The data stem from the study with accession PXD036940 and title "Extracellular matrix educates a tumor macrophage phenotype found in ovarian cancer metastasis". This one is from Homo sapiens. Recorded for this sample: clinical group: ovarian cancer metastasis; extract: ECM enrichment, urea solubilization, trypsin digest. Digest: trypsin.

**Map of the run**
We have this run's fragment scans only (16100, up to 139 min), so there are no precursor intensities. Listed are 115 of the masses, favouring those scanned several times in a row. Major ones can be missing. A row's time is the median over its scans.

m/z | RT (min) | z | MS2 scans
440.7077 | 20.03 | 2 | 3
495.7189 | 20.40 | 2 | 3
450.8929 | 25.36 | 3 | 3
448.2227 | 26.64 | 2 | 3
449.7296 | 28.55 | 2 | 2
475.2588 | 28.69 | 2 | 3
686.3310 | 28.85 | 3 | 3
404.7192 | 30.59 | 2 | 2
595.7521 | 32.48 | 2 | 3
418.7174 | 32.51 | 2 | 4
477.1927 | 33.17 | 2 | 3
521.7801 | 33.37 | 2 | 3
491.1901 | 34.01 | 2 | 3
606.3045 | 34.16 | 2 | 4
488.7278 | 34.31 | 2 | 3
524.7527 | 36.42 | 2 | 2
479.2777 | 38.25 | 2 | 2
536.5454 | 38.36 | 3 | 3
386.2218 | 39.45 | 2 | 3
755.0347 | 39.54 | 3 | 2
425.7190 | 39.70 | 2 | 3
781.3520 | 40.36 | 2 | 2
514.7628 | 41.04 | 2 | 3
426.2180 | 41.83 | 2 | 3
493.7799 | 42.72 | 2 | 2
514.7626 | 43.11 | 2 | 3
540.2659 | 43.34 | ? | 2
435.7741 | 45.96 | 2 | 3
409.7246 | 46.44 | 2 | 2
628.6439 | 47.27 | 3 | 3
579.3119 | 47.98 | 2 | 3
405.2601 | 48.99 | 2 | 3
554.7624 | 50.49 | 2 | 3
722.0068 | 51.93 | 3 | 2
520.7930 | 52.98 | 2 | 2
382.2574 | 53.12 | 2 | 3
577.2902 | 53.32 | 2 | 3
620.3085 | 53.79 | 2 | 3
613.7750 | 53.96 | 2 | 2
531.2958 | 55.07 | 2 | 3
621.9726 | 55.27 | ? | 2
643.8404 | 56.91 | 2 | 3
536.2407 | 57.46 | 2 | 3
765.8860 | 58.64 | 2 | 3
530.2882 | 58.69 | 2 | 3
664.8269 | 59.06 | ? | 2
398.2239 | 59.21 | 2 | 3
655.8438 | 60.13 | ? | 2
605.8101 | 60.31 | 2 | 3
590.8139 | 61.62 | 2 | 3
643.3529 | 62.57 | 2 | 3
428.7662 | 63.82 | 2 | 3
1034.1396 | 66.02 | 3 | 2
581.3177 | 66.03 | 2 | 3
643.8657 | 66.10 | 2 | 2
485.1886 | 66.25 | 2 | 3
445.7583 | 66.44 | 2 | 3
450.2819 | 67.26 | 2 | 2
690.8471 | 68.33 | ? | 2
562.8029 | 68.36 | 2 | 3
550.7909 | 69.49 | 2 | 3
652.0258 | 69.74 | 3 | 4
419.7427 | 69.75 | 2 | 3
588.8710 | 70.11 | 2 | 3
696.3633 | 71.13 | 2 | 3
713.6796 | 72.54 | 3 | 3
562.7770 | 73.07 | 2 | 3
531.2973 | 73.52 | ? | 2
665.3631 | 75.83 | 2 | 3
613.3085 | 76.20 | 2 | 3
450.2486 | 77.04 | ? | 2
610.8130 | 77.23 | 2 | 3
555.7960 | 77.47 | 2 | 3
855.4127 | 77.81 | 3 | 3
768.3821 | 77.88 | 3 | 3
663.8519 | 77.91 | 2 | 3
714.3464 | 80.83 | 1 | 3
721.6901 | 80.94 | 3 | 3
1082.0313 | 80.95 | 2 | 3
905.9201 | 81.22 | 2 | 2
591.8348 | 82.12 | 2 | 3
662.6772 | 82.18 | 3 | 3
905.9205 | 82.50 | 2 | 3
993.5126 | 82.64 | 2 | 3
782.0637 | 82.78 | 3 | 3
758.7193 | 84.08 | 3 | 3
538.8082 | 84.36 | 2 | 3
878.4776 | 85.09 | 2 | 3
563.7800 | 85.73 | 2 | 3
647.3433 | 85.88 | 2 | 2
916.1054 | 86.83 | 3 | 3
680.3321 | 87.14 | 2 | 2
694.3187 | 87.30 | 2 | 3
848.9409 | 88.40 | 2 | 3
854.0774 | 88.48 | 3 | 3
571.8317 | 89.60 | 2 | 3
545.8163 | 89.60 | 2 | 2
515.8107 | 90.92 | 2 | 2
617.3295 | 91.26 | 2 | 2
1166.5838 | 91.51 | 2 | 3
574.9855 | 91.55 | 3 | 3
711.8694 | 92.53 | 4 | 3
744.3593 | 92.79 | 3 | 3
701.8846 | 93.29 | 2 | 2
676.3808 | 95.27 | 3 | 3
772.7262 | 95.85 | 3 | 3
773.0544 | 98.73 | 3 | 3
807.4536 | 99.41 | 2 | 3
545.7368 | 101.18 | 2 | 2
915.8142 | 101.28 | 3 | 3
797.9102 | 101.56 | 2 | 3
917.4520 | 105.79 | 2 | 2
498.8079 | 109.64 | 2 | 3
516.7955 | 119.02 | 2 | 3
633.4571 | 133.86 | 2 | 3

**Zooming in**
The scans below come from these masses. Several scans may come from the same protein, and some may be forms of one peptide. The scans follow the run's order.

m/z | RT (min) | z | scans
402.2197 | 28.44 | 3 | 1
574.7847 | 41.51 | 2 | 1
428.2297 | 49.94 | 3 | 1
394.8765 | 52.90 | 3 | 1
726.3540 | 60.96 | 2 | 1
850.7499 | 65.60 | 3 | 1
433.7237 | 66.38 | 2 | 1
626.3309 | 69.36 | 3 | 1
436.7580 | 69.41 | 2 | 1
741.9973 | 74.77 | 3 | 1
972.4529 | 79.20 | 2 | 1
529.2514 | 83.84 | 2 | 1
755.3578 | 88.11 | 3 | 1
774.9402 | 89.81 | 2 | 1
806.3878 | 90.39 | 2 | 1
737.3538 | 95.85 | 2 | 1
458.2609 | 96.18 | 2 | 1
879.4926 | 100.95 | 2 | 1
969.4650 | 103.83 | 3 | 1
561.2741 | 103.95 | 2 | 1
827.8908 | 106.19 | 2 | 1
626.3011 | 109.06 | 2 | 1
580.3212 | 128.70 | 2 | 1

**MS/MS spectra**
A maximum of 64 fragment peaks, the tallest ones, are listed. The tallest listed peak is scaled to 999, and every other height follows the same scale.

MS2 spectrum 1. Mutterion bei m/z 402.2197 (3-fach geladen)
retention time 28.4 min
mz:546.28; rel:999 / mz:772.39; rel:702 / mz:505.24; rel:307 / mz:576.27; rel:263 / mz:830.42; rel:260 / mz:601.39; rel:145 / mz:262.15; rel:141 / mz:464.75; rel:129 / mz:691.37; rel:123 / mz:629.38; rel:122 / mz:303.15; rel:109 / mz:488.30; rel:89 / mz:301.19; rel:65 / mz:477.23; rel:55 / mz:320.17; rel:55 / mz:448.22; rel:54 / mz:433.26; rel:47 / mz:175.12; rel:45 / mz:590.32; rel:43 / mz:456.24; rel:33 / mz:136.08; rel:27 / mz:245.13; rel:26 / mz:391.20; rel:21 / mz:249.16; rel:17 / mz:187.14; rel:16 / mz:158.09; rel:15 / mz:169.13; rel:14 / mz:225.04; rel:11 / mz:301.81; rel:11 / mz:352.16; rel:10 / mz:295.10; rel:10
Match: IYRPVAGGESR 0.99
Source protein: Collagen alpha-1(XII) chain (COL12A1, Q99715)
Identified fragments: 136.08 = imm Y | 158.09 = y1-NH3 | 175.12 = y1 | 245.13 = y2-NH3 | 249.16 = a2 | 262.15 = y2 | 320.17 = YR internal | 391.20 = y3 | 433.26 = b3 | 448.22 = y4 | 464.75 = y9++ | 505.24 = y5 | 546.28 = y10++ | 576.27 = y6 | 601.39 = a5 | 629.38 = b5 | 772.39 = y8

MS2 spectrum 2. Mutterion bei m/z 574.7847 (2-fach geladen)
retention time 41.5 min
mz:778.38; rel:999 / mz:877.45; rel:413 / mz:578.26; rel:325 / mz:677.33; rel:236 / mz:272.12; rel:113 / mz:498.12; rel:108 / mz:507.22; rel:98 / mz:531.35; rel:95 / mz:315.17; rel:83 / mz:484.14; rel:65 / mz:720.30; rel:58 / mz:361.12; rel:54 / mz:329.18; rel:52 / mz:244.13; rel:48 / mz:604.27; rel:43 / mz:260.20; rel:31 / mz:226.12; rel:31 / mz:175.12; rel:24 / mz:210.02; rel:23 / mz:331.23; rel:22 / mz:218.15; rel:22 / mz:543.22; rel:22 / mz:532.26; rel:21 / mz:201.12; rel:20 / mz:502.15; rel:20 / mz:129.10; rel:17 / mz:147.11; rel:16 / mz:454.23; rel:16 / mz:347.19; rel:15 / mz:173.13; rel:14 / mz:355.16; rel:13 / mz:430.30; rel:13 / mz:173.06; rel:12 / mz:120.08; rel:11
Match: GDVVTVAC[Carbamidomethyl]EAK 0.99
Source protein: Matrix-remodeling-associated protein 5 (MXRA5, Q9NR99)
Identified fragments: 129.10 = y1-H2O | 147.11 = y1 | 173.06 = b2 | 201.12 = y2-NH3 | 218.15 = y2 | 244.13 = a3 | 272.12 = b3 | 329.18 = y3-H2O | 347.19 = y3 | 361.12 = AC[Carbamidomethyl]E internal | 454.23 = b5-H2O | 507.22 = y4 | 578.26 = y5 | 677.33 = y6 | 778.38 = y7 | 877.45 = y8

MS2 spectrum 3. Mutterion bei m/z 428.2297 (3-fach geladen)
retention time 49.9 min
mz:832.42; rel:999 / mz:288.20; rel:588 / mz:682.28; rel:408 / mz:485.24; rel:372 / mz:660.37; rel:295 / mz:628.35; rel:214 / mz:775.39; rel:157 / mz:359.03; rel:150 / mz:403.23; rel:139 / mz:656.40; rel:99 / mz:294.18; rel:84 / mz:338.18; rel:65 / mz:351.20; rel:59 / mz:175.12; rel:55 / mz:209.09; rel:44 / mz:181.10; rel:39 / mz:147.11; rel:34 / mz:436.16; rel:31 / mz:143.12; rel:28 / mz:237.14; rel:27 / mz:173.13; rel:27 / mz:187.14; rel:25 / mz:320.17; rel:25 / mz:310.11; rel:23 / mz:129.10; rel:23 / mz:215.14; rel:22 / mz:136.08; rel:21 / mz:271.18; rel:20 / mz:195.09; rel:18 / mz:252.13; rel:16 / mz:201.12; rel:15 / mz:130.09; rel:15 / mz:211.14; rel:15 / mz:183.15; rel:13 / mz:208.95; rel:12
Match: ITVHGN[Deamidated]GSLDIR 0.99
Source protein: Matrix-remodeling-associated protein 5 (MXRA5, Q9NR99)
Identified fragments: 173.13 = TV-CO internal | 175.12 = y1 | 187.14 = a2 | 195.09 = HG internal | 201.12 = TV internal | 215.14 = b2 | 237.14 = VH internal | 271.18 = y2-NH3 | 288.20 = y2 | 310.11 = HGN[Deamidated] internal | 320.17 = TVH-H2O internal | 338.18 = TVH internal | 403.23 = y3 | 485.24 = y9++ | 660.37 = y6 | 775.39 = y7 | 832.42 = y8

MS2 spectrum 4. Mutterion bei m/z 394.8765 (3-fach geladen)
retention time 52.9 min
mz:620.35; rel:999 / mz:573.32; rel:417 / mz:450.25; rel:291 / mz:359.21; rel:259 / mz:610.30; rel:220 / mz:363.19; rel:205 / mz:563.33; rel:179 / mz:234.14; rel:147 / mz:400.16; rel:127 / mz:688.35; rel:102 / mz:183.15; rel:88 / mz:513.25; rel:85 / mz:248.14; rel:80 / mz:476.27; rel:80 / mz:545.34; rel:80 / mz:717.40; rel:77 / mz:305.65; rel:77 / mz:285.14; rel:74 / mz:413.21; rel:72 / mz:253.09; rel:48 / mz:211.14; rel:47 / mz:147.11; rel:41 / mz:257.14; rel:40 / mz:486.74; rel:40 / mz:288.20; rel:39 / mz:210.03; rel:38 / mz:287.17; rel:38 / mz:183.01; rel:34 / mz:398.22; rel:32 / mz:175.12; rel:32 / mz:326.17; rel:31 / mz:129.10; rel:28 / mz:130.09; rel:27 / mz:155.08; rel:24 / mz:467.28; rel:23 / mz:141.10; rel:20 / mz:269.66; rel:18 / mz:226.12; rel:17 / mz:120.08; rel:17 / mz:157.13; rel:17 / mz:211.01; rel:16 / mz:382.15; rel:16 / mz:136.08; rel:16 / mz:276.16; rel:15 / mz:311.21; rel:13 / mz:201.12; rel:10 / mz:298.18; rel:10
Match: PIFHDPISEK 0.99
Source protein: Matrix-remodeling-associated protein 5 (MXRA5, Q9NR99)
Identified fragments: 120.08 = imm F | 129.10 = y1-H2O | 130.09 = y1-NH3 | 147.11 = y1 | 183.15 = a2 | 211.14 = b2 | 248.14 = b4++ | 276.16 = y2 | 287.17 = y5++ | 298.18 = PIS internal | 305.65 = b5++ | 326.17 = DPI internal | 363.19 = y3 | 398.22 = IFH internal | 400.16 = FHD internal | 413.21 = y7++ | 476.27 = y4 | 486.74 = y8++ | 513.25 = IFHD internal | 573.32 = y5 | 610.30 = b5 | 688.35 = y6

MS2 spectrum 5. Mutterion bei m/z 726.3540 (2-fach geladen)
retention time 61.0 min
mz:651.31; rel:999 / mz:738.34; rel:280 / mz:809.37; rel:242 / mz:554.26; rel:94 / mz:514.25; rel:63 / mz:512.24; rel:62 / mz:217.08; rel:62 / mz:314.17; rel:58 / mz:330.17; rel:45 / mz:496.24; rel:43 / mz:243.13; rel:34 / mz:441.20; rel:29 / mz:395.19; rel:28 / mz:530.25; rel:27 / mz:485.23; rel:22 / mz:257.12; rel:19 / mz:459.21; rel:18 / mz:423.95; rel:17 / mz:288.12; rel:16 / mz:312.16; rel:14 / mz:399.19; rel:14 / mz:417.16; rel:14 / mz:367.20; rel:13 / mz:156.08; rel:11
Match: SELEAIASPPAETH 0.99
Source protein: Collagen alpha-1(XII) chain (COL12A1, Q99715)
Identified fragments: 156.08 = y1 | 217.08 = b2 | 243.13 = EL internal | 257.12 = y2 | 312.16 = b3-H2O | 314.17 = LEA internal | 330.17 = b3 | 395.19 = PPAE internal | 399.19 = PAET internal | 441.20 = b4-H2O | 459.21 = b4 | 496.24 = PPAET internal | 512.24 = b5-H2O | 530.25 = b5 | 554.26 = y5 | 651.31 = y6 | 738.34 = y7 | 809.37 = y8

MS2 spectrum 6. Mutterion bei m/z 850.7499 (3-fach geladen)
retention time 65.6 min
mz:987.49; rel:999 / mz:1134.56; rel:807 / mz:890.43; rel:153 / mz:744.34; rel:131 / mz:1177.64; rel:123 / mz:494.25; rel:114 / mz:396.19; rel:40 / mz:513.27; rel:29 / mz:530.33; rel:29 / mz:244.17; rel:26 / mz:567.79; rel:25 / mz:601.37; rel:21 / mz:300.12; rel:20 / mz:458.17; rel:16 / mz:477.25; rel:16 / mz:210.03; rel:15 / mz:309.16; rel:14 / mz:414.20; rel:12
Match: SPQTVSVTAETDTVFPC[Carbamidomethyl]EATGKPK 0.90
Source protein: Matrix-remodeling-associated protein 5 (MXRA5, Q9NR99)
Identified fragments: 244.17 = y2 | 396.19 = b4-H2O | 414.20 = b4 | 458.17 = PC[Carbamidomethyl]EA internal | 494.25 = y9++ | 513.27 = b5 | 530.33 = y5 | 567.79 = y10++ | 601.37 = y6 | 890.43 = y8 | 987.49 = y9 | 1134.56 = y10

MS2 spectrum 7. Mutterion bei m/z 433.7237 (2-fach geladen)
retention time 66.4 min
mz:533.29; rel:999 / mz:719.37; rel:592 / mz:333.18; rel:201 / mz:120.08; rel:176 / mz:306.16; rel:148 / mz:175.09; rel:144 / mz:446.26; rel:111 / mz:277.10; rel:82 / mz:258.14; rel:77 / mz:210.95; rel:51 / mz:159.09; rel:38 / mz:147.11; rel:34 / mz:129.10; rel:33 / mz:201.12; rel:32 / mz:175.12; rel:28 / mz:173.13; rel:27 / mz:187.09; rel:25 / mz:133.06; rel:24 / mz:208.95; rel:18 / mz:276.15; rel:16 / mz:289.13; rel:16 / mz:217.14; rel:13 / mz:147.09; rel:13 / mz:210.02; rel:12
Match: FWSLGEK 0.99
Source protein: Matrix-remodeling-associated protein 5 (MXRA5, Q9NR99)
Identified fragments: 120.08 = imm F | 129.10 = y1-H2O | 147.11 = y1 | 159.09 = imm W | 173.13 = SL-CO internal | 201.12 = SL internal | 258.14 = y2-H2O | 276.15 = y2 | 306.16 = a2 | 333.18 = y3 | 446.26 = y4 | 533.29 = y5 | 719.37 = y6

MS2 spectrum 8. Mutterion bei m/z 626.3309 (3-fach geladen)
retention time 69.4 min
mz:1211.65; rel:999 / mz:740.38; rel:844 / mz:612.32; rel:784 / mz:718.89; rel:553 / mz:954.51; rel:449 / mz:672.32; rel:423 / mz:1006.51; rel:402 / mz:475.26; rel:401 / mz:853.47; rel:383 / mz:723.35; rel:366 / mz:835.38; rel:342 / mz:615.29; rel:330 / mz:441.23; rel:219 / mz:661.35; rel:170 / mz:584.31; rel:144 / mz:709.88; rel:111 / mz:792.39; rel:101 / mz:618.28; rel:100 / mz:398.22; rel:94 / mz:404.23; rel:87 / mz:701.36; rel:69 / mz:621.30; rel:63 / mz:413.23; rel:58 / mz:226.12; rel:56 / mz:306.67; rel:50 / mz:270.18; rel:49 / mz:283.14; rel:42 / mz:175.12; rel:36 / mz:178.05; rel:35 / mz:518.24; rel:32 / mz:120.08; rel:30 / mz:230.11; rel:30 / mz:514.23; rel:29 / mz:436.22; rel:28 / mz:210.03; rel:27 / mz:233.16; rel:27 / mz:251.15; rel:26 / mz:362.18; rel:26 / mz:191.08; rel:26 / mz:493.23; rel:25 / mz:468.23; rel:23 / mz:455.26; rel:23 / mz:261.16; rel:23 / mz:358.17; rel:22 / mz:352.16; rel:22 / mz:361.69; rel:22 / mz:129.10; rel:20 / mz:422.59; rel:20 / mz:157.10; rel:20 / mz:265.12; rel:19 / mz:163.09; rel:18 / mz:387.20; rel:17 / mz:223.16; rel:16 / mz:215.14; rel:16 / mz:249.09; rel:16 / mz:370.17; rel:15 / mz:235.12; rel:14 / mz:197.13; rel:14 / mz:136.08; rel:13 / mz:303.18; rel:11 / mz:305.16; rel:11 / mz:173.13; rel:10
Match: [Carbamyl]-FLHPQGSLTIQHATQR 0.85; or anything else 0.15
Source protein: Matrix-remodeling-associated protein 5 (MXRA5, Q9NR99)
Identified fragments: 120.08 = imm F | 163.09 = a1 | 175.12 = y1 | 191.08 = b1 | 197.13 = LT-H2O internal | 215.14 = LT internal | 223.16 = LH-CO internal | 226.12 = PQ internal | 230.11 = TQ internal | 235.12 = HP internal | 251.15 = LH internal | 283.14 = PQG internal | 303.18 = y2 | 306.67 = y5++ | 361.69 = y6-H2O++ | 362.18 = b6++ | 370.17 = PQGS internal | 387.20 = y3-NH3 | 404.23 = y3 | 413.23 = a3 | 441.23 = b3 | 475.26 = y4 | 612.32 = y5 | 709.88 = y13-H2O++ | 718.89 = y13++ | 723.35 = b6 | 740.38 = y6 | 853.47 = y7 | 954.51 = y8 | 1006.51 = b9-H2O | 1211.65 = y11

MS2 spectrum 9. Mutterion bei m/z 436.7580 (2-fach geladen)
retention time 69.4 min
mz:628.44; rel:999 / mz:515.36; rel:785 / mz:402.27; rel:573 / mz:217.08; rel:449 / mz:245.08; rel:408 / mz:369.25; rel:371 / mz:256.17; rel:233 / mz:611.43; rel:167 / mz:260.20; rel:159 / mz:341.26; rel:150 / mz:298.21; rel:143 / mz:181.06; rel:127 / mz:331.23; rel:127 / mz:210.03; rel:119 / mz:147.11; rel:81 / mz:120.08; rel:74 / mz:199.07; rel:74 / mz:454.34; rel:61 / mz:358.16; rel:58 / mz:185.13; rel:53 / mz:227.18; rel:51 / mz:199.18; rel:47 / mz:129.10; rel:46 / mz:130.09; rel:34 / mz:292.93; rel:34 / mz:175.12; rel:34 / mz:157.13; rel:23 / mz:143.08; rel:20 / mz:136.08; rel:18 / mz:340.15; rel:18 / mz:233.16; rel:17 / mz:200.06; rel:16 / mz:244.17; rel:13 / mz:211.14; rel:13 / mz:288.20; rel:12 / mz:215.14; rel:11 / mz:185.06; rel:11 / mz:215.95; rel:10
Match: DELLAAIK 0.99
Source protein: Collagen alpha-1(XII) chain (COL12A1, Q99715)
Identified fragments: 129.10 = y1-H2O | 130.09 = y1-NH3 | 143.08 = AA internal | 147.11 = y1 | 157.13 = LA-CO internal | 185.13 = LA internal | 199.18 = LL-CO internal | 217.08 = a2 | 227.18 = LL internal | 245.08 = b2 | 256.17 = LAA internal | 260.20 = y2 | 298.21 = LLA internal | 331.23 = y3 | 340.15 = b3-H2O | 358.16 = b3 | 369.25 = LLAA internal | 402.27 = y4 | 515.36 = y5 | 628.44 = y6

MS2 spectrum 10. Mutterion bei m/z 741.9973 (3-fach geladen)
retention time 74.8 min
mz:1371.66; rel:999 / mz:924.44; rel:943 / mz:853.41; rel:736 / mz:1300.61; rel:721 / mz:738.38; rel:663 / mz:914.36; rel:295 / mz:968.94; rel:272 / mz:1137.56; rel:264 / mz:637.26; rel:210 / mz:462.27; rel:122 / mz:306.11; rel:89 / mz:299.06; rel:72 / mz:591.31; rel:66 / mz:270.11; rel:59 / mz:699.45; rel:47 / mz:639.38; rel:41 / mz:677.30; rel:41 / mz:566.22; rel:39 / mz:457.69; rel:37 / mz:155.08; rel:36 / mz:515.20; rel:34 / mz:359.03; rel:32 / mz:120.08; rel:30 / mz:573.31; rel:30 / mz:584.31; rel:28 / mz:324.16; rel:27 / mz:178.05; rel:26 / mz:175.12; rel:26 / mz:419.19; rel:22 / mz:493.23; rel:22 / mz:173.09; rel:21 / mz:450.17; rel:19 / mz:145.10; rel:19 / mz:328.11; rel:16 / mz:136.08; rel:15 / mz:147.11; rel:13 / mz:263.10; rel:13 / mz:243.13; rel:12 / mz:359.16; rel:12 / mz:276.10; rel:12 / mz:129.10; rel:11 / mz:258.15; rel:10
Match: ATDPDDTHAYNVADFESLSR 0.99
Source protein: Collagen alpha-1(XII) chain (COL12A1, Q99715)
Identified fragments: 120.08 = imm F | 136.08 = imm Y | 145.10 = a2 | 155.08 = b2-H2O | 173.09 = b2 | 175.12 = y1 | 263.10 = DF internal | 270.11 = b3-H2O | 328.11 = DPD internal | 462.27 = y4 | 566.22 = PDDTH internal | 573.31 = y5-H2O | 591.31 = y5 | 637.26 = PDDTHA internal | 738.38 = y6 | 853.41 = y7 | 924.44 = y8 | 968.94 = y17++ | 1137.56 = y10 | 1300.61 = y11 | 1371.66 = y12

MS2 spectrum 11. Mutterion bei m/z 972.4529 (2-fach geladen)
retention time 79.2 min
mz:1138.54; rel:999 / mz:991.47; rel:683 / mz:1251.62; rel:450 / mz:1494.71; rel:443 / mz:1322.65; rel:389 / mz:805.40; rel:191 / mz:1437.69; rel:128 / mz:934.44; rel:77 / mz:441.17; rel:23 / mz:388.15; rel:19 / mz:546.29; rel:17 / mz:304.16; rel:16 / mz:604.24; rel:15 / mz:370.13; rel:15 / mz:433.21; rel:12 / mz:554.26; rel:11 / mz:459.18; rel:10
Match: YASGAGDALFGEGTTLEER 0.99
Source protein: Collagen alpha-1(XII) chain (COL12A1, Q99715)
Identified fragments: 304.16 = y2 | 433.21 = y3 | 546.29 = y4 | 604.24 = b7-H2O | 805.40 = y7 | 934.44 = y8 | 991.47 = y9 | 1138.54 = y10 | 1251.62 = y11 | 1322.65 = y12 | 1437.69 = y13 | 1494.71 = y14

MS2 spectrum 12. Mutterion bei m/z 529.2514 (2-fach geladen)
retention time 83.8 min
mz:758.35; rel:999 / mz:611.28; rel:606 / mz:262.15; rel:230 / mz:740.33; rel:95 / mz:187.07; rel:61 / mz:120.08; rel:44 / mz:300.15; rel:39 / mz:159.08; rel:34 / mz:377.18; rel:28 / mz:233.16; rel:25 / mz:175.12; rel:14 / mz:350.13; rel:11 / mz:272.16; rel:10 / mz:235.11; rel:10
Match: DALFSFDSR 0.99
Source protein: Matrix-remodeling-associated protein 5 (MXRA5, Q9NR99)
Identified fragments: 120.08 = imm F | 159.08 = a2 | 175.12 = y1 | 187.07 = b2 | 235.11 = FS internal | 262.15 = y2 | 272.16 = a3 | 300.15 = b3 | 350.13 = SFD internal | 377.18 = y3 | 611.28 = y5 | 740.33 = y6-H2O | 758.35 = y6

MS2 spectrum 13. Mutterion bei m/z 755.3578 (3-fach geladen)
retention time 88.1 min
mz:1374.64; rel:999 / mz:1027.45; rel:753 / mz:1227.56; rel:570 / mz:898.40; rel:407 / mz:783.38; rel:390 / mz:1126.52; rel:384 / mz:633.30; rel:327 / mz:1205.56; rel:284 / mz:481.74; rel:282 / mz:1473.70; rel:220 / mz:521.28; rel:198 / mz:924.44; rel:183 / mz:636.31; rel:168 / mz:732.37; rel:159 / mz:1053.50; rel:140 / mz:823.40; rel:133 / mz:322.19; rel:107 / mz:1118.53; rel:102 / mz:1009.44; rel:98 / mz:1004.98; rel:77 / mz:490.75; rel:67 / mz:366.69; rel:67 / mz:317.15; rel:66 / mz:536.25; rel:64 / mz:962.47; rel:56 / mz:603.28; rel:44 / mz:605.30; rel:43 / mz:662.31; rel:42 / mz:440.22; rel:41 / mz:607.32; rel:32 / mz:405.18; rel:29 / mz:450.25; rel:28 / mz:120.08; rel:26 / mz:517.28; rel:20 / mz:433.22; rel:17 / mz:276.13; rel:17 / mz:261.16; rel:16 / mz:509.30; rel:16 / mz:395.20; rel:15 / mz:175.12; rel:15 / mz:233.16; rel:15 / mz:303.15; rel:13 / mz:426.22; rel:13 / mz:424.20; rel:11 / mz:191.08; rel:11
Match: ASPPAETHVFTVEDFDAFQR 0.98
Source protein: Collagen alpha-1(XII) chain (COL12A1, Q99715)
Identified fragments: 120.08 = imm F | 175.12 = y1 | 276.13 = FQ internal | 433.22 = y3-NH3 | 450.25 = y3 | 521.28 = y4 | 536.25 = PAETH internal | 633.30 = PPAETH internal | 636.31 = y5 | 783.38 = y6 | 898.40 = y7 | 1004.98 = y17++ | 1009.44 = y8-H2O | 1027.45 = y8 | 1053.50 = y18++ | 1126.52 = y9 | 1227.56 = y10 | 1374.64 = y11 | 1473.70 = y12

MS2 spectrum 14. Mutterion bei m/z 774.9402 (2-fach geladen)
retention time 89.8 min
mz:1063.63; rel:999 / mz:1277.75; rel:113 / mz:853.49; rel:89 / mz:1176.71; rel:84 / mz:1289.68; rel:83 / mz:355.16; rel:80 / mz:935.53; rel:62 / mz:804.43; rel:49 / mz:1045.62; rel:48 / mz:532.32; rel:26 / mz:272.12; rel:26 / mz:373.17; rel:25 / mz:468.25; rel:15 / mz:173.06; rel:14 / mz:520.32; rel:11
Match: [Carbamyl]-EVTLPLPRPQDLK 0.85; or anything else 0.15
Source protein: Collagen alpha-1(XII) chain (COL12A1, Q99715)
Identified fragments: 173.06 = b1 | 272.12 = b2 | 355.16 = b3-H2O | 373.17 = b3 | 468.25 = b4-H2O | 532.32 = y9++ | 853.49 = y7 | 1045.62 = y9-H2O | 1063.63 = y9 | 1176.71 = y10 | 1277.75 = y11 | 1289.68 = b11

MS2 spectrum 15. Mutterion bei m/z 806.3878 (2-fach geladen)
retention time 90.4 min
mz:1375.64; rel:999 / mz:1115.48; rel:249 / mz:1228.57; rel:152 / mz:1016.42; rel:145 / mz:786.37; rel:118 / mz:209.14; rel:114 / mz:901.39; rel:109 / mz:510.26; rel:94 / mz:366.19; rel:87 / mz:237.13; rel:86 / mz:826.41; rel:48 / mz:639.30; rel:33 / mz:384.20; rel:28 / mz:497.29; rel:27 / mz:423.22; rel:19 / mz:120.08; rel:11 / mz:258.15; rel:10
Match: HVFIVDDFESFEK 0.99
Source protein: Collagen alpha-1(XII) chain (COL12A1, Q99715)
Identified fragments: 120.08 = imm F | 209.14 = a2 | 237.13 = b2 | 258.15 = y2-H2O | 366.19 = b3-H2O | 384.20 = b3 | 423.22 = y3 | 497.29 = b4 | 510.26 = y4 | 639.30 = y5 | 786.37 = y6 | 826.41 = b7 | 901.39 = y7 | 1016.42 = y8 | 1115.48 = y9 | 1228.57 = y10 | 1375.64 = y11

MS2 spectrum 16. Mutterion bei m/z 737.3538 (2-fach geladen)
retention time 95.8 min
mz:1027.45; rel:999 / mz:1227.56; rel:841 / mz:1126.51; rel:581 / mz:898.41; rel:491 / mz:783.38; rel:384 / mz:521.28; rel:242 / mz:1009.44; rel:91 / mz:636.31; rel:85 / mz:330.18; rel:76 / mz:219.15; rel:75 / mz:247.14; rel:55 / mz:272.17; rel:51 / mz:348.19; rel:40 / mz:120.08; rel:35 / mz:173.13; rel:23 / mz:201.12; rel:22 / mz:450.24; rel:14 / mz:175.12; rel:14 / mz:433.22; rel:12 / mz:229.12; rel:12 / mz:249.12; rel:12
Against scan 13, this peptide measures about 790.36 Da lighter. Shared peaks include scan 13's y3, y4, y5, y6, y7, y8, y9 and y10.
Match: VFTVEDFDAFQR 0.99
Source protein: Collagen alpha-1(XII) chain (COL12A1, Q99715)
Identified fragments: 120.08 = imm F | 173.13 = TV-CO internal | 175.12 = y1 | 201.12 = TV internal | 219.15 = a2 | 229.12 = VE internal | 247.14 = b2 | 249.12 = FT internal | 330.18 = b3-H2O | 348.19 = b3 | 433.22 = y3-NH3 | 450.24 = y3 | 521.28 = y4 | 636.31 = y5 | 783.38 = y6 | 898.41 = y7 | 1009.44 = y8-H2O | 1027.45 = y8 | 1126.51 = y9 | 1227.56 = y10

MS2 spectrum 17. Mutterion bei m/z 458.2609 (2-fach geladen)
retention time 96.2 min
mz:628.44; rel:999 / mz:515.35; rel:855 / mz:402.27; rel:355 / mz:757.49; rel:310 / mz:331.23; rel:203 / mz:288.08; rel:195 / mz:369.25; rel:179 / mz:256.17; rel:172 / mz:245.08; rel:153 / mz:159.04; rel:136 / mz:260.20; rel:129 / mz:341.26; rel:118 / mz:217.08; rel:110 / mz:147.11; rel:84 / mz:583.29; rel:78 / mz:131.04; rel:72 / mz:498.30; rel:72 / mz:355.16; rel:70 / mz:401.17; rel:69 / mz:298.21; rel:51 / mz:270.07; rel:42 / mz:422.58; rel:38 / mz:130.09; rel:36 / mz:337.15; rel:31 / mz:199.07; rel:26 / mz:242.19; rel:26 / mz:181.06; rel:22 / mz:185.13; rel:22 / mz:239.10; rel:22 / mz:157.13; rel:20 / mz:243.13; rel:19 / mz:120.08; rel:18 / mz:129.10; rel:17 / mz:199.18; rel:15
Compared with scan 9, this peptide measures about 43.01 Da heavier. The peaks in common include scan 9's y1, y2, y3, y4, y5 and y6. Shifted by that mass: that scan's b2 to 288.08, b3 to 401.17.
Match: [Carbamyl]-DELLAAIK 0.90
Source protein: Collagen alpha-1(XII) chain (COL12A1, Q99715)
Identified fragments: 129.10 = y1-H2O | 130.09 = y1-NH3 | 131.04 = a1 | 147.11 = y1 | 157.13 = LA-CO internal | 159.04 = b1 | 185.13 = LA internal | 242.19 = y2-H2O | 243.13 = EL internal | 256.17 = LAA internal | 260.20 = y2 | 270.07 = b2-H2O | 288.08 = b2 | 298.21 = LLA internal | 331.23 = y3 | 369.25 = LLAA internal | 401.17 = b3 | 402.27 = y4 | 515.35 = y5 | 628.44 = y6

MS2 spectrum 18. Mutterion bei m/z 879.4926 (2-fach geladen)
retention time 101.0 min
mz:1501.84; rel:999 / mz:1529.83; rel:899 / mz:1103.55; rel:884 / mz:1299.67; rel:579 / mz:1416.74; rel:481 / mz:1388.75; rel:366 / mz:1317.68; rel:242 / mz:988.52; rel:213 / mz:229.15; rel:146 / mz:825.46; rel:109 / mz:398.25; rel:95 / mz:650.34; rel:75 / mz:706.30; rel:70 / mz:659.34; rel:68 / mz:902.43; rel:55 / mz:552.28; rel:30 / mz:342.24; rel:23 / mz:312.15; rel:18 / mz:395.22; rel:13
Match: RLQPQTTYDITVLPI 0.99
Source protein: Collagen alpha-1(XII) chain (COL12A1, Q99715)
Identified fragments: 229.15 = y2 | 342.24 = y3 | 398.25 = b3 | 552.28 = b9++ | 650.34 = b11-H2O++ | 659.34 = b11++ | 706.30 = PQTTYD internal | 825.46 = b7 | 988.52 = b8 | 1103.55 = b9 | 1299.67 = b11-H2O | 1317.68 = b11 | 1388.75 = a12 | 1416.74 = b12 | 1501.84 = a13 | 1529.83 = b13

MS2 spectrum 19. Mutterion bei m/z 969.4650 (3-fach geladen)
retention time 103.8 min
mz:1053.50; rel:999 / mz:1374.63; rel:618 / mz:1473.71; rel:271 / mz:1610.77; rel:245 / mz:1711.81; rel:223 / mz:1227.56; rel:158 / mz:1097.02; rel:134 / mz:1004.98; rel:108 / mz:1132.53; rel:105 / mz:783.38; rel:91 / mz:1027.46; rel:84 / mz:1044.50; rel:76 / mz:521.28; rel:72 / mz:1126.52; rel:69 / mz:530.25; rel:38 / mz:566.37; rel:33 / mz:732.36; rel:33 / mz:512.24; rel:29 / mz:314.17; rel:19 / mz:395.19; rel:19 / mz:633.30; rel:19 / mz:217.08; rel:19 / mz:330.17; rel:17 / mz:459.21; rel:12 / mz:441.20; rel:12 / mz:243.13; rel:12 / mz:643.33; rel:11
Against scan 13, this peptide measures about 642.32 Da heavier. Recurring here: scan 13's y4, y6, y8, y9, y10, y11, y12 and y18++.
Match: SELEAIASPPAETHVFTVEDFDAFQR 0.99
Source protein: Collagen alpha-1(XII) chain (COL12A1, Q99715)
Identified fragments: 217.08 = b2 | 243.13 = EL internal | 314.17 = LEA internal | 330.17 = b3 | 395.19 = PPAE internal | 441.20 = b4-H2O | 459.21 = b4 | 512.24 = b5-H2O | 521.28 = y4 | 530.25 = b5 | 633.30 = PPAETH internal | 643.33 = b6 | 783.38 = y6 | 1027.46 = y8 | 1044.50 = y18-H2O++ | 1053.50 = y18++ | 1097.02 = y19++ | 1126.52 = y9 | 1132.53 = y20++ | 1227.56 = y10 | 1374.63 = y11 | 1473.71 = y12 | 1610.77 = y13 | 1711.81 = y14

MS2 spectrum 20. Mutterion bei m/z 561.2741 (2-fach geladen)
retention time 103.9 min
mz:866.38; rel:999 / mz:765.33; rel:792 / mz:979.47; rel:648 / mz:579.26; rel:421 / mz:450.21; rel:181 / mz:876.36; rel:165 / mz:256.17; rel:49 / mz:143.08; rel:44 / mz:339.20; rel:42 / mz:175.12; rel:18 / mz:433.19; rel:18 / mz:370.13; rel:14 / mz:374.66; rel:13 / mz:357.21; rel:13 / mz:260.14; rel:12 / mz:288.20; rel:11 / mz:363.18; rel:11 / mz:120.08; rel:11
Match: [Carbamyl]-VLTWESGMR 0.85; or anything else 0.15
Source protein: Collagen alpha-1(XII) chain (COL12A1, Q99715)
Identified fragments: 143.08 = b1 | 175.12 = y1 | 256.17 = b2 | 339.20 = b3-H2O | 357.21 = b3 | 363.18 = y3 | 374.66 = y6-NH3++ | 433.19 = y4-NH3 | 450.21 = y4 | 579.26 = y5 | 765.33 = y6 | 866.38 = y7 | 979.47 = y8

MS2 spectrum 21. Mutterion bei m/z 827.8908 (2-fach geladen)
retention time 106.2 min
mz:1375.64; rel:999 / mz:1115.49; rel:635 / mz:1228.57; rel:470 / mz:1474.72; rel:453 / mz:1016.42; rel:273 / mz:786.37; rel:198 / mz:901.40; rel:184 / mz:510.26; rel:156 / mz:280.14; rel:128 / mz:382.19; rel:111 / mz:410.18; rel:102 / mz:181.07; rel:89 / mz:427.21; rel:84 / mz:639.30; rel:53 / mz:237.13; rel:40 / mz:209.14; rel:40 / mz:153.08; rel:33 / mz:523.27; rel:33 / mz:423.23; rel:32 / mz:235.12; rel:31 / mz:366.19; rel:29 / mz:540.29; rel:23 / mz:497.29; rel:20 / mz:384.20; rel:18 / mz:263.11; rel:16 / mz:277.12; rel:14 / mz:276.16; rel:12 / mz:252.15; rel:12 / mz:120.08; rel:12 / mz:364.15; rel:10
Compared with scan 15, the neutral mass is about 43.01 Da heavier. Recurring here: scan 15's y4, y5, y6, y7, y8, y9, y10 and y11. Moved by the same mass: that scan's b2 to 280.14, b3 to 427.21, b4 to 540.29.
Match: [Carbamyl]-HVFIVDDFESFEK 0.85; or anything else 0.15
Source protein: Collagen alpha-1(XII) chain (COL12A1, Q99715)
Identified fragments: 120.08 = imm F | 153.08 = a1 | 181.07 = b1 | 252.15 = a2 | 276.16 = y2 | 277.12 = FE internal | 280.14 = b2 | 364.15 = FES internal | 423.23 = y3 | 427.21 = b3 | 510.26 = y4 | 540.29 = b4 | 639.30 = y5 | 786.37 = y6 | 901.40 = y7 | 1016.42 = y8 | 1115.49 = y9 | 1228.57 = y10 | 1375.64 = y11 | 1474.72 = y12

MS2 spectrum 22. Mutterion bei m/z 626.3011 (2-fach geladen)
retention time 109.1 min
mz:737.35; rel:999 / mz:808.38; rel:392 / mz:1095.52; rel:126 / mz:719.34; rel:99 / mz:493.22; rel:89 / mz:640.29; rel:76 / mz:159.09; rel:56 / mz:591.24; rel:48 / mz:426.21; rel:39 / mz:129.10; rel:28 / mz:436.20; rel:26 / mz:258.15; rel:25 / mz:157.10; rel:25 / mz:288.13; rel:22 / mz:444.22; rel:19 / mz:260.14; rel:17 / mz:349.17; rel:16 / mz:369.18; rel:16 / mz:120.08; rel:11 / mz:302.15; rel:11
Match: [Carbamyl]-ITWAPFGSSDK 0.90
Source protein: Collagen alpha-1(XII) chain (COL12A1, Q99715)
Identified fragments: 120.08 = imm F | 129.10 = a1 | 157.10 = b1 | 159.09 = imm W | 258.15 = b2 | 260.14 = TW-CO internal | 288.13 = TW internal | 302.15 = PFG internal | 349.17 = y3 | 369.18 = y7++ | 426.21 = b3-H2O | 436.20 = y4 | 444.22 = b3 | 493.22 = y5 | 591.24 = PFGSSD internal | 640.29 = y6 | 719.34 = y7-H2O | 737.35 = y7 | 808.38 = y8 | 1095.52 = y10

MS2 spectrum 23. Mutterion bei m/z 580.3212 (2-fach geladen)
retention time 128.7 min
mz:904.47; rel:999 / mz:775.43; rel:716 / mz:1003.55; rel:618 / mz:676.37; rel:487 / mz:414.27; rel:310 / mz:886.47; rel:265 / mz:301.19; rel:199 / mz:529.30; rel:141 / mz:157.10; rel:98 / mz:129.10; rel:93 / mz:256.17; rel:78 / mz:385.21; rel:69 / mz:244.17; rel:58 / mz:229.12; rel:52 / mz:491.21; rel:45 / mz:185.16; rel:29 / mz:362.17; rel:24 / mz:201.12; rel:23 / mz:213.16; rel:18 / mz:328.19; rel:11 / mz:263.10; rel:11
Match: [Carbamyl]-IVEVFDIGPK 0.85; or anything else 0.15
Source protein: Collagen alpha-1(XII) chain (COL12A1, Q99715)
Identified fragments: 129.10 = a1 | 157.10 = b1 | 201.12 = VE-CO internal | 229.12 = VE internal | 244.17 = y2 | 256.17 = b2 | 263.10 = FD internal | 301.19 = y3 | 328.19 = VEV internal | 362.17 = VFD internal | 385.21 = b3 | 414.27 = y4 | 491.21 = EVFD internal | 529.30 = y5 | 676.37 = y6 | 775.43 = y7 | 886.47 = y8-H2O | 904.47 = y8 | 1003.55 = y9

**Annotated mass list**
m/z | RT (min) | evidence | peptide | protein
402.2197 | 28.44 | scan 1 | IYRPVAGGESR | COL12A1
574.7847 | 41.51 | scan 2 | GDVVTVAC[Carbamidomethyl]EAK | MXRA5
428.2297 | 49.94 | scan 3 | ITVHGN[Deamidated]GSLDIR | MXRA5
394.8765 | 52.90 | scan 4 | PIFHDPISEK | MXRA5
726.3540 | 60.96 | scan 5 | SELEAIASPPAETH | COL12A1
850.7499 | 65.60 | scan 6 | SPQTVSVTAETDTVFPC[Carbamidomethyl]EATGKPK | MXRA5
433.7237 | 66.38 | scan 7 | FWSLGEK | MXRA5
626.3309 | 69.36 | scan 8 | [Carbamyl]-FLHPQGSLTIQHATQR | MXRA5
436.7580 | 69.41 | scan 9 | DELLAAIK | COL12A1
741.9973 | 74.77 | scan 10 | ATDPDDTHAYNVADFESLSR | COL12A1
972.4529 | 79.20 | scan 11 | YASGAGDALFGEGTTLEER | COL12A1
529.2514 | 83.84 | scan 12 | DALFSFDSR | MXRA5
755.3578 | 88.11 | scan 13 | ASPPAETHVFTVEDFDAFQR | COL12A1
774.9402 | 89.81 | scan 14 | [Carbamyl]-EVTLPLPRPQDLK | COL12A1
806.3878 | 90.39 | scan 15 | HVFIVDDFESFEK | COL12A1
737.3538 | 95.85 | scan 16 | VFTVEDFDAFQR | COL12A1
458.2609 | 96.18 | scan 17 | [Carbamyl]-DELLAAIK | COL12A1
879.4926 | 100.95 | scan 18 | RLQPQTTYDITVLPI | COL12A1
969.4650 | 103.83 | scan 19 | SELEAIASPPAETHVFTVEDFDAFQR | COL12A1
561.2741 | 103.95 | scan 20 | [Carbamyl]-VLTWESGMR | COL12A1
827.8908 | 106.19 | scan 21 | [Carbamyl]-HVFIVDDFESFEK | COL12A1
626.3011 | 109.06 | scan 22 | [Carbamyl]-ITWAPFGSSDK | COL12A1
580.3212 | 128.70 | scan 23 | [Carbamyl]-IVEVFDIGPK | COL12A1

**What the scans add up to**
- Scans 1, 5, 9, 10, 11, 13, 14, 15, 16, 17, 18, 19, 20, 21, 22 and 23: 14 peptides of Collagen alpha-1(XII) chain (COL12A1, Q99715). These scans cover residues 201-208, 582-607, 756-766, 887-905, 1054-1068, 1225-1234, 1347-1366, 1561-1573, 1687-1697, 2414-2422 and 2479-2491 of its 3063 residues.
- Scans 2, 3, 4, 6, 7, 8 and 12: 7 peptides of Matrix-remodeling-associated protein 5 (MXRA5, Q9NR99). These scans cover residues 1846-1852, 1859-1882, 2189-2197, 2361-2371, 2495-2506, 2542-2551 and 2788-2803 of its 2828 residues.